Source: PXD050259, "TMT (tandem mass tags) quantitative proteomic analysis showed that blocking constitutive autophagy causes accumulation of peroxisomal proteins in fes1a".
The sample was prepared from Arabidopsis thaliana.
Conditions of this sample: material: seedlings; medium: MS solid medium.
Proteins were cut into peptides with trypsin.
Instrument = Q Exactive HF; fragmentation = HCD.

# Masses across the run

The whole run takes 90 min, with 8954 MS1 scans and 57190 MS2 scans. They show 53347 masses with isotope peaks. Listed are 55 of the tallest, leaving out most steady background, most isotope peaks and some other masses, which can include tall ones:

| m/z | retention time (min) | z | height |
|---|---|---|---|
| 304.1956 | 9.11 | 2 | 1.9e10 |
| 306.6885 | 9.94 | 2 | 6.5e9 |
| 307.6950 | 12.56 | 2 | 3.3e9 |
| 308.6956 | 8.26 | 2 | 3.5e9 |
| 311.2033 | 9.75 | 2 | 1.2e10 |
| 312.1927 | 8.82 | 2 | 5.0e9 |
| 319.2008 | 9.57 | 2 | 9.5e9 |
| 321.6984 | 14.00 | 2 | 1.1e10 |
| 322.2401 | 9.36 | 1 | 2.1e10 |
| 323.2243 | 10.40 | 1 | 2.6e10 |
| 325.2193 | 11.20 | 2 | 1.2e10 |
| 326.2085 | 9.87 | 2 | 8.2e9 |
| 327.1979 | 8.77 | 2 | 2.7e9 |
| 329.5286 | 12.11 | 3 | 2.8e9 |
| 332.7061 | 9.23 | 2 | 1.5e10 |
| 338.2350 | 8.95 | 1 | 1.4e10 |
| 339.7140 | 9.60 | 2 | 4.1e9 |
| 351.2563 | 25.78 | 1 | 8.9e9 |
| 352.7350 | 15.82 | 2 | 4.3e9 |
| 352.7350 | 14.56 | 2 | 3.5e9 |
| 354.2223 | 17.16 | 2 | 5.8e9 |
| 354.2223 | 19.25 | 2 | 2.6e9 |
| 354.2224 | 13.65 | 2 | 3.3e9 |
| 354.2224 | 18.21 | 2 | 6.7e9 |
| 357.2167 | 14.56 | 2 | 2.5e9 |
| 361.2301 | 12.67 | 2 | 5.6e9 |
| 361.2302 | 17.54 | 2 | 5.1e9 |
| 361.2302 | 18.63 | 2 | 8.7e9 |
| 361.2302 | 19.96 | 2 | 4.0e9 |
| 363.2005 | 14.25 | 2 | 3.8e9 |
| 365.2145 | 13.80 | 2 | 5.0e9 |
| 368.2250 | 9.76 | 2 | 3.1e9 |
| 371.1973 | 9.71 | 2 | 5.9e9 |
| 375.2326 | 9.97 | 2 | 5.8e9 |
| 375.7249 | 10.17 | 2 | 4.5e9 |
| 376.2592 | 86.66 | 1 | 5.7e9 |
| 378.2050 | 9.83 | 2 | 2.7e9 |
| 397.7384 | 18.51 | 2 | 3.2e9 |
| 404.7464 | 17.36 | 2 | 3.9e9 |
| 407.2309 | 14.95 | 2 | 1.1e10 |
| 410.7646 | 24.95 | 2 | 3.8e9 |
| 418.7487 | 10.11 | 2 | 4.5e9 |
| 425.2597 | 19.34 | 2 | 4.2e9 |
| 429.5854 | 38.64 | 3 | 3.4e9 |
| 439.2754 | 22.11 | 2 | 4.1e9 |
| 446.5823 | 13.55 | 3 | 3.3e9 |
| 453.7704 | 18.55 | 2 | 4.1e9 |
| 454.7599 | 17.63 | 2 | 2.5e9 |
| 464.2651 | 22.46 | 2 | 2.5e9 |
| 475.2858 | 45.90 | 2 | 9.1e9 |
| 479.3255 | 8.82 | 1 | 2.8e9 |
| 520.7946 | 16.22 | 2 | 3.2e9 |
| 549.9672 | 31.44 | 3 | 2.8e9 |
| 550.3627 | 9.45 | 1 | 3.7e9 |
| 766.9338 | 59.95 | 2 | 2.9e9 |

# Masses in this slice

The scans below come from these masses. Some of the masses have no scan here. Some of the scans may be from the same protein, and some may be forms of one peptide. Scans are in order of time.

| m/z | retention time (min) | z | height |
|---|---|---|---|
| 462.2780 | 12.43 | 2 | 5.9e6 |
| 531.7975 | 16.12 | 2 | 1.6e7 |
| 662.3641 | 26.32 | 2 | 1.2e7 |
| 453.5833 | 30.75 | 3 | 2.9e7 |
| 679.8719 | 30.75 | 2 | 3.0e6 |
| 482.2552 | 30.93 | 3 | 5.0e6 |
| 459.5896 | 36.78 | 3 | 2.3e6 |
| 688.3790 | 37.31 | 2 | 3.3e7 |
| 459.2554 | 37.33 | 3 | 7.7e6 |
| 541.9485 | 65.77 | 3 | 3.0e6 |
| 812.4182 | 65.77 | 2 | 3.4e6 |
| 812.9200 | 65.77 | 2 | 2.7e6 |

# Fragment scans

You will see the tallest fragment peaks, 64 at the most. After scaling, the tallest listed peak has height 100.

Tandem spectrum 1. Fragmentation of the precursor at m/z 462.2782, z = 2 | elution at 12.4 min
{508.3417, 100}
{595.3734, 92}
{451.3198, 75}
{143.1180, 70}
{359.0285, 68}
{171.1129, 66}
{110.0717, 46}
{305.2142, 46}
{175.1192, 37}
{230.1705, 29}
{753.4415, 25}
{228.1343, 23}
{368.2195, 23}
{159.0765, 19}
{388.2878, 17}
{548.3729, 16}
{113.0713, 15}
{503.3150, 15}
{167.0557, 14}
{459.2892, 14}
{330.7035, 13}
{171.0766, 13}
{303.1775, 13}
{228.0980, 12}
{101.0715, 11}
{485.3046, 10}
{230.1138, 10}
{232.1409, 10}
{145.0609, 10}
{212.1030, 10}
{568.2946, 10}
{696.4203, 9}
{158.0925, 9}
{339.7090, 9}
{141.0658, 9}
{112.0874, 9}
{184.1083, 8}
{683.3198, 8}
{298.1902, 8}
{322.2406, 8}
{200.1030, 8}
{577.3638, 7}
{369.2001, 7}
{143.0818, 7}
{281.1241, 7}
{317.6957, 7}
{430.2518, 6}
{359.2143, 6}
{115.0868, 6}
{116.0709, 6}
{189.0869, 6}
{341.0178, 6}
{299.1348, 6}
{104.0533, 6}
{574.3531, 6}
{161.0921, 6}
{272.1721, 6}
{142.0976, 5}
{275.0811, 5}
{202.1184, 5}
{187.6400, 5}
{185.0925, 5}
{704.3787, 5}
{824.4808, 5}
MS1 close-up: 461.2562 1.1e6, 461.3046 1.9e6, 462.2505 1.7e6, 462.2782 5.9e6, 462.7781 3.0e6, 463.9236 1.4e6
Fragment ions:
451.3198 → y1 +K[+304.2071]
508.3417 → y2 +G
595.3734 → y3 +S
696.4203 → y4 +T
753.4415 → y5 +G
824.4808 → y6 +A
171.1129 → b2 +VA
228.1343 → b3 +G
577.3638 → y3-H2O
339.7090 → y4-H2O++
368.2195 → y5-H2O++
143.1180 → a2
141.0658 → int GT-H2O
145.0609 → int SG
159.0765 → int GT
161.0921 → int TS-CO
171.0766 → int TS-H2O
189.0869 → int TS
212.1030 → int AGT-H2O
230.1138 → int AGT
305.2142 → intact tag
Proposed sequence: VAGTSGK[+304.2071], 99%

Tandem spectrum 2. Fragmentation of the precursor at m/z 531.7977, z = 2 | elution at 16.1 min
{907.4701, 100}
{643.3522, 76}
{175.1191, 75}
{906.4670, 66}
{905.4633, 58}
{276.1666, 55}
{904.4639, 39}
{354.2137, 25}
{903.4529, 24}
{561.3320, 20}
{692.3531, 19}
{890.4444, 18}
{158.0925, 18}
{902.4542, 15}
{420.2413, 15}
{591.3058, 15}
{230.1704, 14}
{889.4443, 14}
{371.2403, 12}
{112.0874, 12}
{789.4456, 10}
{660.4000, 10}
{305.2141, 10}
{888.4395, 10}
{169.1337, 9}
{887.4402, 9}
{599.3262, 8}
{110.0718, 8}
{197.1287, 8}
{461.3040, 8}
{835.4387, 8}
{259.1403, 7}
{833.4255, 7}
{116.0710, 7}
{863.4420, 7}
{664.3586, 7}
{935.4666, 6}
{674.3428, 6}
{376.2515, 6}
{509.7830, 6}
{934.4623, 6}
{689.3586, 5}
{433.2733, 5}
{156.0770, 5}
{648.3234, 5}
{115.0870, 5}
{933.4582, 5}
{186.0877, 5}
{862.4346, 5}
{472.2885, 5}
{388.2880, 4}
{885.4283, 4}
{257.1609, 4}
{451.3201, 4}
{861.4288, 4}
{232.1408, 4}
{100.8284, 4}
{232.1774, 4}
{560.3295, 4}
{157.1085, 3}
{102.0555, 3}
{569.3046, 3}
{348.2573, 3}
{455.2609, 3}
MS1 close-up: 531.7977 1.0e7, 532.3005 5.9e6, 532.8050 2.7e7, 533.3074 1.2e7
Fragment ions:
175.1191 → y1 +R
371.2403 → y3 +PV
472.2885 → y4 +T
643.3522 → y6 +GN
420.2413 → b1 +[+304.2071]-D
591.3058 → b3 +GN
692.3531 → b4 +T
157.1085 → y1-H2O
158.0925 → y1-NH3
257.1609 → y2-NH3
354.2137 → y3-NH3
455.2609 → y4-NH3
569.3046 → y5-NH3
674.3428 → b4-H2O
664.3586 → a4
112.0874 → imm(R-NH3)
305.2141 → intact tag
Proposed sequence: [+304.2071]-DGNTPVR, 90%

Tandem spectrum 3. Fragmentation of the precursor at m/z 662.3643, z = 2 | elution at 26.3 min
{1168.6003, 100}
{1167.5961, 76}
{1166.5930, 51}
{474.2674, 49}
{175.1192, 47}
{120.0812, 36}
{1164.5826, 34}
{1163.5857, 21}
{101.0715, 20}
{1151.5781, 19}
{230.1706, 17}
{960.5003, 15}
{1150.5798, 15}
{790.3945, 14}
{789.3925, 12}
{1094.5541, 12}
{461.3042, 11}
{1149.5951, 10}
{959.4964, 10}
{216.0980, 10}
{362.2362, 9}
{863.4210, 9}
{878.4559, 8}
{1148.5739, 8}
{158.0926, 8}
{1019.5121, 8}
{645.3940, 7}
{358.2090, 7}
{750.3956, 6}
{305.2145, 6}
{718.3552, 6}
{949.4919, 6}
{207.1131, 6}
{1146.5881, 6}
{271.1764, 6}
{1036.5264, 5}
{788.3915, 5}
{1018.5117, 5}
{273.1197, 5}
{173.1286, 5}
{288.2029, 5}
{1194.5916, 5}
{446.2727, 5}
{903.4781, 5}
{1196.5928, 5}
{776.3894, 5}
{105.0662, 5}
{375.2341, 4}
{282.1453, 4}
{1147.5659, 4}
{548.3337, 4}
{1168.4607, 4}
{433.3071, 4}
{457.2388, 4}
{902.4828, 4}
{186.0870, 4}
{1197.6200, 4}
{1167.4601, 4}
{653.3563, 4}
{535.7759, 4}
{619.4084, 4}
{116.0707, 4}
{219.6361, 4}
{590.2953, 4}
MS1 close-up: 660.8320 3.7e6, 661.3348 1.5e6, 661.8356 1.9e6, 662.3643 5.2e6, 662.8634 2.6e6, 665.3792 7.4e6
Fragment ions:
175.1192 → y1 +R
288.2029 → y2 +I
375.2341 → y3 +S
446.2727 → y4 +A
776.3894 → y7 +DSQ
863.4210 → y8 +S
362.2362 → b1 +[+304.2071]-G
461.3042 → b2 +V
548.3337 → b3 +S
750.3956 → b5 +DS
878.4559 → b6 +Q
949.4919 → b7 +A
1036.5264 → b8 +S
158.0926 → y1-NH3
271.1764 → y2-NH3
358.2090 → y3-NH3
1018.5117 → b8-H2O
433.3071 → a2
653.3563 → precursor-H2O++
101.0715 → imm(Q)
305.2145 → intact tag
Proposed sequence: [+304.2071]-GVSDSQASIR, 99%

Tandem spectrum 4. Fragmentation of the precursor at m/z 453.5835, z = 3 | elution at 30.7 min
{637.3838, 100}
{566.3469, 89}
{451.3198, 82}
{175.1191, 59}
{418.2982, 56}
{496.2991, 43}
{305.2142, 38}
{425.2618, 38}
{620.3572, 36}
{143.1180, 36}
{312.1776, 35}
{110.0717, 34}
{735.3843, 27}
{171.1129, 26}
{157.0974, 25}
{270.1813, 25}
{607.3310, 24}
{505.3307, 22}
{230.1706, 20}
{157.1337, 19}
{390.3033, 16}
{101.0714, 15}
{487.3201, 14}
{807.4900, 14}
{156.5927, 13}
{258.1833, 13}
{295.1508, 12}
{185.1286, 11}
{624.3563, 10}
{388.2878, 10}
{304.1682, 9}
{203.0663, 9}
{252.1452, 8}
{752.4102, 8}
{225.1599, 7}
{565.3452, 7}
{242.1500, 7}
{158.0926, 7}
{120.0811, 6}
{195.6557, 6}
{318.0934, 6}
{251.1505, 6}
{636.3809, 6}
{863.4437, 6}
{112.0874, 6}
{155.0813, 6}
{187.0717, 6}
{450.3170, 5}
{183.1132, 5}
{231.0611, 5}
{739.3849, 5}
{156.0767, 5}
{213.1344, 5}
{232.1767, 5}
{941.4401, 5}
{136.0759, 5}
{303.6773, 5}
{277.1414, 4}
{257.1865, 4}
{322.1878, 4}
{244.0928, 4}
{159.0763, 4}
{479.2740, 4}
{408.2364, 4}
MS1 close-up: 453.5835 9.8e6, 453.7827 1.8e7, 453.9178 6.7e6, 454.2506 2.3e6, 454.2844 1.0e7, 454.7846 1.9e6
Fragment ions:
175.1191 → y1 +R
312.1776 → y2 +H
156.5927 → y2++
425.2618 → y3 +L
213.1344 → y3++
496.2991 → y4 +A
624.3563 → y5 +Q
739.3849 → y6 +D
941.4401 → y8 +SD
418.2982 → b1 +[+304.2071]-L
505.3307 → b2 +S
620.3572 → b3 +D
735.3843 → b4 +D
863.4437 → b5 +Q
158.0926 → y1-NH3
295.1508 → y2-NH3
408.2364 → y3-NH3
479.2740 → y4-NH3
607.3310 → y5-NH3
304.1682 → y5-NH3++
487.3201 → b2-H2O
390.3033 → a1
157.1337 → int AL-CO
185.1286 → int AL
203.0663 → int SD
231.0611 → int DD
244.0928 → int DQ
251.1505 → int LH
318.0934 → int SDD
322.1878 → int ALH
101.0714 → imm(Q)
110.0717 → imm(H)
112.0874 → imm(R-NH3)
305.2142 → intact tag
Proposed sequence: [+304.2071]-LSDDQALHR, 99%

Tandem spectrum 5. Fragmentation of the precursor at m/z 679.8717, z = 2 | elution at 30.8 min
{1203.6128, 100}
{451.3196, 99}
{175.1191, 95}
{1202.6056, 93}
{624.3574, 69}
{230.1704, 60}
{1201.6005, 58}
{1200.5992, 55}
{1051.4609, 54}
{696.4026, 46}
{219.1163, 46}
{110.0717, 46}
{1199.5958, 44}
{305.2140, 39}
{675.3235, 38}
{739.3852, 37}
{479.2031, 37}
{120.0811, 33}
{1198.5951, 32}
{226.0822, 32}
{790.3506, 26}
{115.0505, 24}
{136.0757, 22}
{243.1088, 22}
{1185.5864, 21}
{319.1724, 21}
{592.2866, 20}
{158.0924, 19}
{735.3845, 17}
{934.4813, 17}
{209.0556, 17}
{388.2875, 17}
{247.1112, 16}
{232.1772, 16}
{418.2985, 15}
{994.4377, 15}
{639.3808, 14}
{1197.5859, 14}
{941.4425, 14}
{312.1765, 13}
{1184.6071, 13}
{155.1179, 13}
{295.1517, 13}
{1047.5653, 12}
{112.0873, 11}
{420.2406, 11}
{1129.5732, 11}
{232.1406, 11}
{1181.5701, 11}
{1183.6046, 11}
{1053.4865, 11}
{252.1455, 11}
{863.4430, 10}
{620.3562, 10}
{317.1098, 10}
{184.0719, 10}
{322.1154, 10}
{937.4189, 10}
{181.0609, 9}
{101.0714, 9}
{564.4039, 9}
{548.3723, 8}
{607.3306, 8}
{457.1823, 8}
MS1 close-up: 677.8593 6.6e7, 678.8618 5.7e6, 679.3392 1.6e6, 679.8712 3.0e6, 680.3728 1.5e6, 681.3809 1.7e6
The same neutral mass as scan 4, at another charge and at about the same time. Recurring here: that scan's b3, b4, b5, y1, y2, y5, y6 and y8.
Fragment ions:
175.1191 → y1 +R
312.1765 → y2 +H
624.3574 → y5 +QAL
739.3852 → y6 +D
941.4425 → y8 +SD
418.2985 → b1 +[+304.2071]-L
620.3562 → b3 +SD
735.3845 → b4 +D
863.4430 → b5 +Q
934.4813 → b6 +A
1047.5653 → b7 +L
158.0924 → y1-NH3
295.1517 → y2-NH3
607.3306 → y5-NH3
101.0714 → imm(Q)
110.0717 → imm(H)
112.0873 → imm(R-NH3)
305.2140 → intact tag
Proposed sequence: [+304.2071]-LSDDQALHR, 99%

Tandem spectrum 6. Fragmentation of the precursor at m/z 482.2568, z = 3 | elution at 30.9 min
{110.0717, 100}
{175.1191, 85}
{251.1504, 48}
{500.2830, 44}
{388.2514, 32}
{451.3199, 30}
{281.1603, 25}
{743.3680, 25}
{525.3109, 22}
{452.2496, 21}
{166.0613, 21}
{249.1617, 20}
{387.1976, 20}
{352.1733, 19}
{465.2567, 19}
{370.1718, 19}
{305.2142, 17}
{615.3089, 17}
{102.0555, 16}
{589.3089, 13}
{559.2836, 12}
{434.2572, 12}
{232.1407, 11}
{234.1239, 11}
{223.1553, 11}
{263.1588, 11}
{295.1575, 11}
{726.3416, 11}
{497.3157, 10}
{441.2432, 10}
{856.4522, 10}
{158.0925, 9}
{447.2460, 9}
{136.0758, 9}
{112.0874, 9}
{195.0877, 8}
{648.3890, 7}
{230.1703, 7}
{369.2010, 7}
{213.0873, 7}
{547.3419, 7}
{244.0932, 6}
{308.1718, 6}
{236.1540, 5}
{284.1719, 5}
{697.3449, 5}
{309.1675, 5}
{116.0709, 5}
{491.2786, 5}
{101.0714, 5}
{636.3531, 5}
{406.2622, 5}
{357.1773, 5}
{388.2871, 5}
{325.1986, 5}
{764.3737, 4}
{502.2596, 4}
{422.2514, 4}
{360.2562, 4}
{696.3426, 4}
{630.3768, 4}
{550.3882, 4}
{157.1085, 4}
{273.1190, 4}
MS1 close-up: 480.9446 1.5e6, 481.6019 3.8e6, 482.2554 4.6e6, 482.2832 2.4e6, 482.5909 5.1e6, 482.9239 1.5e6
Fragment ions:
175.1191 → y1 +R
387.1976 → y3 +PD
500.2830 → y4 +L
615.3089 → y5 +D
743.3680 → y6 +Q
856.4522 → y7 +L
452.2496 → b1 +[+304.2071]-M[+15.9949]
589.3089 → b2 +H
295.1575 → b2++
157.1085 → y1-H2O
158.0925 → y1-NH3
273.1190 → y2-NH3
370.1718 → y3-NH3
726.3416 → y6-NH3
525.3109 → b2-CH4SO
213.0873 → int PD
223.1553 → int HL-CO
244.0932 → int QD
251.1504 → int HL
357.1773 → int LQD
101.0714 → imm(Q)
110.0717 → imm(H)
112.0874 → imm(R-NH3)
305.2142 → intact tag
Proposed sequence: [+304.2071]-M[+15.9949]HLQDLPDR, 99%
Likely interfering peptide: [+304.2071]-EITVHGPTER, charge 3, m/z 481.60; its peaks: y4 502.2596, b2 547.3419, y5 559.2836, b3 648.3890, y6 696.3426

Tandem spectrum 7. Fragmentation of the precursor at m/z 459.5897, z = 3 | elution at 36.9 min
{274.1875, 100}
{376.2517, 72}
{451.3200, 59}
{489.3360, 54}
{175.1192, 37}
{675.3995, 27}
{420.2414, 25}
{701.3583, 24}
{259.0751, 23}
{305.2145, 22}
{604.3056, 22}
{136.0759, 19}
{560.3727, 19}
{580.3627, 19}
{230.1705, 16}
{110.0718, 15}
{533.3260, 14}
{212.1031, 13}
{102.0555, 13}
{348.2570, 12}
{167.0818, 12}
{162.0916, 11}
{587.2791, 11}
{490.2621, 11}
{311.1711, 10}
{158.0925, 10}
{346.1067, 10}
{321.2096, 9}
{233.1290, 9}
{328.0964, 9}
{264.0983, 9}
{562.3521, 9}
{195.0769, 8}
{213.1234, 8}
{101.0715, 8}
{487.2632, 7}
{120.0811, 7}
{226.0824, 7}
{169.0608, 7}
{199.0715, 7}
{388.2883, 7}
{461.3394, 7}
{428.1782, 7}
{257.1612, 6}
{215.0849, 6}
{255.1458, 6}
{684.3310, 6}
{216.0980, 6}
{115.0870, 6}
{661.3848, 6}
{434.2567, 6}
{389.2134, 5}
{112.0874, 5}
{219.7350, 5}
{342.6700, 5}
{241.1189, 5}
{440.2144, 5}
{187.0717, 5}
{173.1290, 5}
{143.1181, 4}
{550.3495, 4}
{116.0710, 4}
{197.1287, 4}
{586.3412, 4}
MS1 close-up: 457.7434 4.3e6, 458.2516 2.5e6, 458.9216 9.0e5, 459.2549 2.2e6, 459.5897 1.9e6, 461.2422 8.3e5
Fragment ions:
175.1192 → y1 +R
274.1875 → y2 +V
389.2134 → y3 +D
490.2621 → y4 +T
604.3056 → y5 +N
701.3583 → y6 +P
376.2517 → b1 +[+304.2071]-A
489.3360 → b2 +L
560.3727 → b3 +A
675.3995 → b4 +D
158.0925 → y1-NH3
257.1612 → y2-NH3
587.2791 → y5-NH3
684.3310 → y6-NH3
342.6700 → y6-NH3++
348.2570 → a1
461.3394 → a2
187.0717 → int AD
212.1031 → int PN
216.0980 → int NT
428.1782 → int DPNT
112.0874 → imm(R-NH3)
305.2145 → intact tag
Proposed sequence: [+304.2071]-ALADPNTDVR picked at isotope +1, 99%

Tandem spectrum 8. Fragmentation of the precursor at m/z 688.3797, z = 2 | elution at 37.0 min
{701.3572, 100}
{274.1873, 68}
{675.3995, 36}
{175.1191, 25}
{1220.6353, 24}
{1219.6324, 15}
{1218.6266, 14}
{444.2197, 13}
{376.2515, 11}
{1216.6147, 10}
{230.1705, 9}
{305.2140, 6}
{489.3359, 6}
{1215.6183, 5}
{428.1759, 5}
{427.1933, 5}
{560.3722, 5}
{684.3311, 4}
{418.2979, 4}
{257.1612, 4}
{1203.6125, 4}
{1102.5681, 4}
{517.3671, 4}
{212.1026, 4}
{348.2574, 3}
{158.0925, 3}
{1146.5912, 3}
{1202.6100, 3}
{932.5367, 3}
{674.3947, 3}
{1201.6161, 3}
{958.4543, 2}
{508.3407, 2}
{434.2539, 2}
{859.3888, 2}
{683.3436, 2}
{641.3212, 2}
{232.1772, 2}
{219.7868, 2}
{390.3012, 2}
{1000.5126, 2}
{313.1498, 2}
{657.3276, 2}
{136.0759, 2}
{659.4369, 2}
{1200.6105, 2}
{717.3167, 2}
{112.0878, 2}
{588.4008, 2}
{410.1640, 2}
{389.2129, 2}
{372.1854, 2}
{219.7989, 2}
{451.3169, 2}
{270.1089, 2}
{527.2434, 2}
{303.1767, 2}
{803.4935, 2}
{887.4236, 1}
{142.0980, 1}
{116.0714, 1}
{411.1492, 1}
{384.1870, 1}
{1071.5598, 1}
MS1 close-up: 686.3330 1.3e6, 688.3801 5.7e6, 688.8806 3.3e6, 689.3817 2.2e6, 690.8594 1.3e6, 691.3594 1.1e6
Fragment ions:
175.1191 → y1 +R
274.1873 → y2 +V
389.2129 → y3 +D
701.3572 → y6 +PNT
887.4236 → y8 +AD
1000.5126 → y9 +L
376.2515 → b1 +[+304.2071]-A
489.3359 → b2 +L
560.3722 → b3 +A
675.3995 → b4 +D
1102.5681 → b8
158.0925 → y1-NH3
257.1612 → y2-NH3
372.1854 → y3-NH3
683.3436 → y6-H2O
684.3311 → y6-NH3
348.2574 → a1
212.1026 → int PN
313.1498 → int PNT
428.1759 → int DPNT
527.2434 → int PNTDV
112.0878 → imm(R-NH3)
305.2140 → intact tag
Proposed sequence: [+304.2071]-ALADPNTDVR, 99%
Likely interfering peptide: [+304.2071]-LVAASGEPGDR, charge 2, m/z 688.38; its peaks: y4 444.2197, b2 517.3671, b3 588.4008, b4 659.4369, y7 717.3167, b6 803.4935, y9 859.3888, b7 932.5367, y10 958.4543

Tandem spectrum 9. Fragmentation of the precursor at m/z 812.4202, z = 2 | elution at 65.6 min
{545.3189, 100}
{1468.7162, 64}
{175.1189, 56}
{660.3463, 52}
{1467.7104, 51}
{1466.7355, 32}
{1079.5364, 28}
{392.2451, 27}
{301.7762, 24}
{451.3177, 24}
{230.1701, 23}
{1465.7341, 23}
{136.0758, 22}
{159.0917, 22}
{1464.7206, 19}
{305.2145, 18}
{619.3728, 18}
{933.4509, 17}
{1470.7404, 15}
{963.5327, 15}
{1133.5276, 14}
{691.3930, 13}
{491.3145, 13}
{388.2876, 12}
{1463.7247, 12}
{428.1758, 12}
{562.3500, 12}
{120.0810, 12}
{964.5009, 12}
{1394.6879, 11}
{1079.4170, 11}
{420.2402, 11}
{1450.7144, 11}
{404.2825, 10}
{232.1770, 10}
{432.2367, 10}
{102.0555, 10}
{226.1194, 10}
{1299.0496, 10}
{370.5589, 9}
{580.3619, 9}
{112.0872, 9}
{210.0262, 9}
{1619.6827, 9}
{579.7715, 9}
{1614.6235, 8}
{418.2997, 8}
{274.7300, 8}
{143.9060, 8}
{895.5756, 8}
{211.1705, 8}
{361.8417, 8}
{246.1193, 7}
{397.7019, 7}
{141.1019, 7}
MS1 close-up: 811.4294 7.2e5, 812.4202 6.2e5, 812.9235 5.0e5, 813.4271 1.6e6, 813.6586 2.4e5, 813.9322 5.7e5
Fragment ions:
175.1189 → y1 +R
432.2367 → y3 +WA
545.3189 → y4 +L
660.3463 → y5 +D
933.4509 → y8 +SAD
1133.5276 → y10 +AE
392.2451 → b1 +[+304.2071]-S
491.3145 → b2 +V
562.3500 → b3 +A
691.3930 → b4 +E
964.5009 → b7 +SAD
1079.5364 → b8 +D
102.0555 → imm(E)
112.0872 → imm(R-NH3)
159.0917 → imm(W)
305.2145 → intact tag
Proposed sequence: [+304.2071]-SVAESADDLWAR, 99%

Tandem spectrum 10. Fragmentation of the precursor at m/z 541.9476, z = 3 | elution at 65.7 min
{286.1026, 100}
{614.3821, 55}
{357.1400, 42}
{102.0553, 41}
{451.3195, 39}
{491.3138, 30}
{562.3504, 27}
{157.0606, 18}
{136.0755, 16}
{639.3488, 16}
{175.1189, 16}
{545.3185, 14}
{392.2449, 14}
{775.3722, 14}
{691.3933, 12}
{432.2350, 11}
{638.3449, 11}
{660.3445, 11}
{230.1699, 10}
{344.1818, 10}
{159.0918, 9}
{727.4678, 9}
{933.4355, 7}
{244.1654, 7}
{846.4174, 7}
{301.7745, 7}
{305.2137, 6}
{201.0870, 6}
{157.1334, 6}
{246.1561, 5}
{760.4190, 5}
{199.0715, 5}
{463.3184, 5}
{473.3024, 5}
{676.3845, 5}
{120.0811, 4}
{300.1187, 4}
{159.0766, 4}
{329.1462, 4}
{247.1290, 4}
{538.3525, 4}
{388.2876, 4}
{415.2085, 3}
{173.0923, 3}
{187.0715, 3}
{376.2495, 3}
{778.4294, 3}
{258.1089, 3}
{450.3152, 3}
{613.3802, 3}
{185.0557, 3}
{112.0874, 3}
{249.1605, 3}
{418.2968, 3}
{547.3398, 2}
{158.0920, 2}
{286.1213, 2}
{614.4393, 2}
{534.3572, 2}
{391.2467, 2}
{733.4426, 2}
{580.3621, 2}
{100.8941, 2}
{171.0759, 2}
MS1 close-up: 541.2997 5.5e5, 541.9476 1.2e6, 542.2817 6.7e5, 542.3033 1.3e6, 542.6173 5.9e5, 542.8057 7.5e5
Same neutral mass as scan 9, in a different charge state and at about the same time. Shared peaks include that scan's b2, b3, b4, y1, y3, y4, y5 and y8.
Fragment ions:
175.1189 → y1 +R
246.1561 → y2 +A
432.2350 → y3 +W
545.3185 → y4 +L
660.3445 → y5 +D
775.3722 → y6 +D
933.4355 → y8 +SA
392.2449 → b1 +[+304.2071]-S
491.3138 → b2 +V
562.3504 → b3 +A
691.3933 → b4 +E
778.4294 → b5 +S
158.0920 → y1-NH3
415.2085 → y3-NH3
473.3024 → b2-H2O
760.4190 → b5-H2O
463.3184 → a2
534.3572 → a3
102.0553 → imm(E)
112.0874 → imm(R-NH3)
159.0918 → imm(W)
305.2137 → intact tag
Proposed sequence: [+304.2071]-SVAESADDLWAR, 99%

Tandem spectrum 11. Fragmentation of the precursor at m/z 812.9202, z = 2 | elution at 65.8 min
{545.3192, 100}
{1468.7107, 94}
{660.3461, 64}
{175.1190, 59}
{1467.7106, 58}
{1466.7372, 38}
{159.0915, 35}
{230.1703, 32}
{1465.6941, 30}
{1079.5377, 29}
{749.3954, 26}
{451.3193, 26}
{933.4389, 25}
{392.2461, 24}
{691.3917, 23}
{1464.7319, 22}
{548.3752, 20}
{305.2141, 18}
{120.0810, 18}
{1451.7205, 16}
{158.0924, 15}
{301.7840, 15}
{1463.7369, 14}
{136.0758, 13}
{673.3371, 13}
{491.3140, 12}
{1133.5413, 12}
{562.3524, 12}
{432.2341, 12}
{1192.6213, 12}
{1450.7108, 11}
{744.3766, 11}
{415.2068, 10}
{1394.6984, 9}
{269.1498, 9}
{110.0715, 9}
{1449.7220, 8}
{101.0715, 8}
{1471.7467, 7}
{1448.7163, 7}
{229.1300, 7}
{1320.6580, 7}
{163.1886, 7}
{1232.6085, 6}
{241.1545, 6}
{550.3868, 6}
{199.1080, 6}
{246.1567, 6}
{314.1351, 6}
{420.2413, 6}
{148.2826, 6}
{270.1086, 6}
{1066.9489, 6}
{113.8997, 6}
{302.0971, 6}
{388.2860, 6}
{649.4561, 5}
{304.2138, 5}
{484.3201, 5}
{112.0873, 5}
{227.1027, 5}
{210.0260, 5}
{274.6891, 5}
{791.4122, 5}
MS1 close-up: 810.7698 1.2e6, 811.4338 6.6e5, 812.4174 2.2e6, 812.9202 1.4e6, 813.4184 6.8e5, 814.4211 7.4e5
Fragment ions:
175.1190 → y1 +R
246.1567 → y2 +A
432.2341 → y3 +W
545.3192 → y4 +L
660.3461 → y5 +D
933.4389 → y8 +SAD
1232.6085 → y11 +VAE
392.2461 → b1 +[+304.2071]-S
491.3140 → b2 +V
562.3524 → b3 +A
691.3917 → b4 +E
1449.7220 → b11
158.0924 → y1-NH3
229.1300 → y2-NH3
415.2068 → y3-NH3
302.0971 → int ADD
112.0873 → imm(R-NH3)
159.0915 → imm(W)
305.2141 → intact tag
Proposed sequence: [+304.2071]-SVAESADDLWAR picked at isotope +1, 99%

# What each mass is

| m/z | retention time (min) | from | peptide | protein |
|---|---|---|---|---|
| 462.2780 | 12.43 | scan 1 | VAGTSGK[+304.2071] | ILA |
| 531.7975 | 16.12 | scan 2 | [+304.2071]-DGNTPVR | ILA |
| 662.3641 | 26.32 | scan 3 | [+304.2071]-GVSDSQASIR | ILA |
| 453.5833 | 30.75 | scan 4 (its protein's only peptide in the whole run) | [+304.2071]-LSDDQALHR | ACH2 (rests on one peptide) |
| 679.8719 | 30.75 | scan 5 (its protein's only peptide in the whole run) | [+304.2071]-LSDDQALHR | ACH2 (rests on one peptide) |
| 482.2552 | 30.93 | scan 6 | [+304.2071]-M[+15.9949]HLQDLPDR | ILA |
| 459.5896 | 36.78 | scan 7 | [+304.2071]-ALADPNTDVR picked at isotope +1 | ILA |
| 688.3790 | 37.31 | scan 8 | [+304.2071]-ALADPNTDVR | ILA |
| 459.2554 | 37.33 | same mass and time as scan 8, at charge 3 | [+304.2071]-ALADPNTDVR | ILA |
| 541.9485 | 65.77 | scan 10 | [+304.2071]-SVAESADDLWAR | ILA |
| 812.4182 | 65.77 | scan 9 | [+304.2071]-SVAESADDLWAR | ILA |
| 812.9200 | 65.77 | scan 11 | [+304.2071]-SVAESADDLWAR picked at isotope +1 | ILA |

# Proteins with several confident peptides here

- Scans 1, 2, 3, 6, 7, 8, 9, 10 and 11: 6 peptides of Protein ILITYHIA (ILA, F4I893). These scans cover residues 854-862, 1174-1185, 1286-1295, 1874-1880, 2188-2197 and 2636-2642 of its 2696 residues.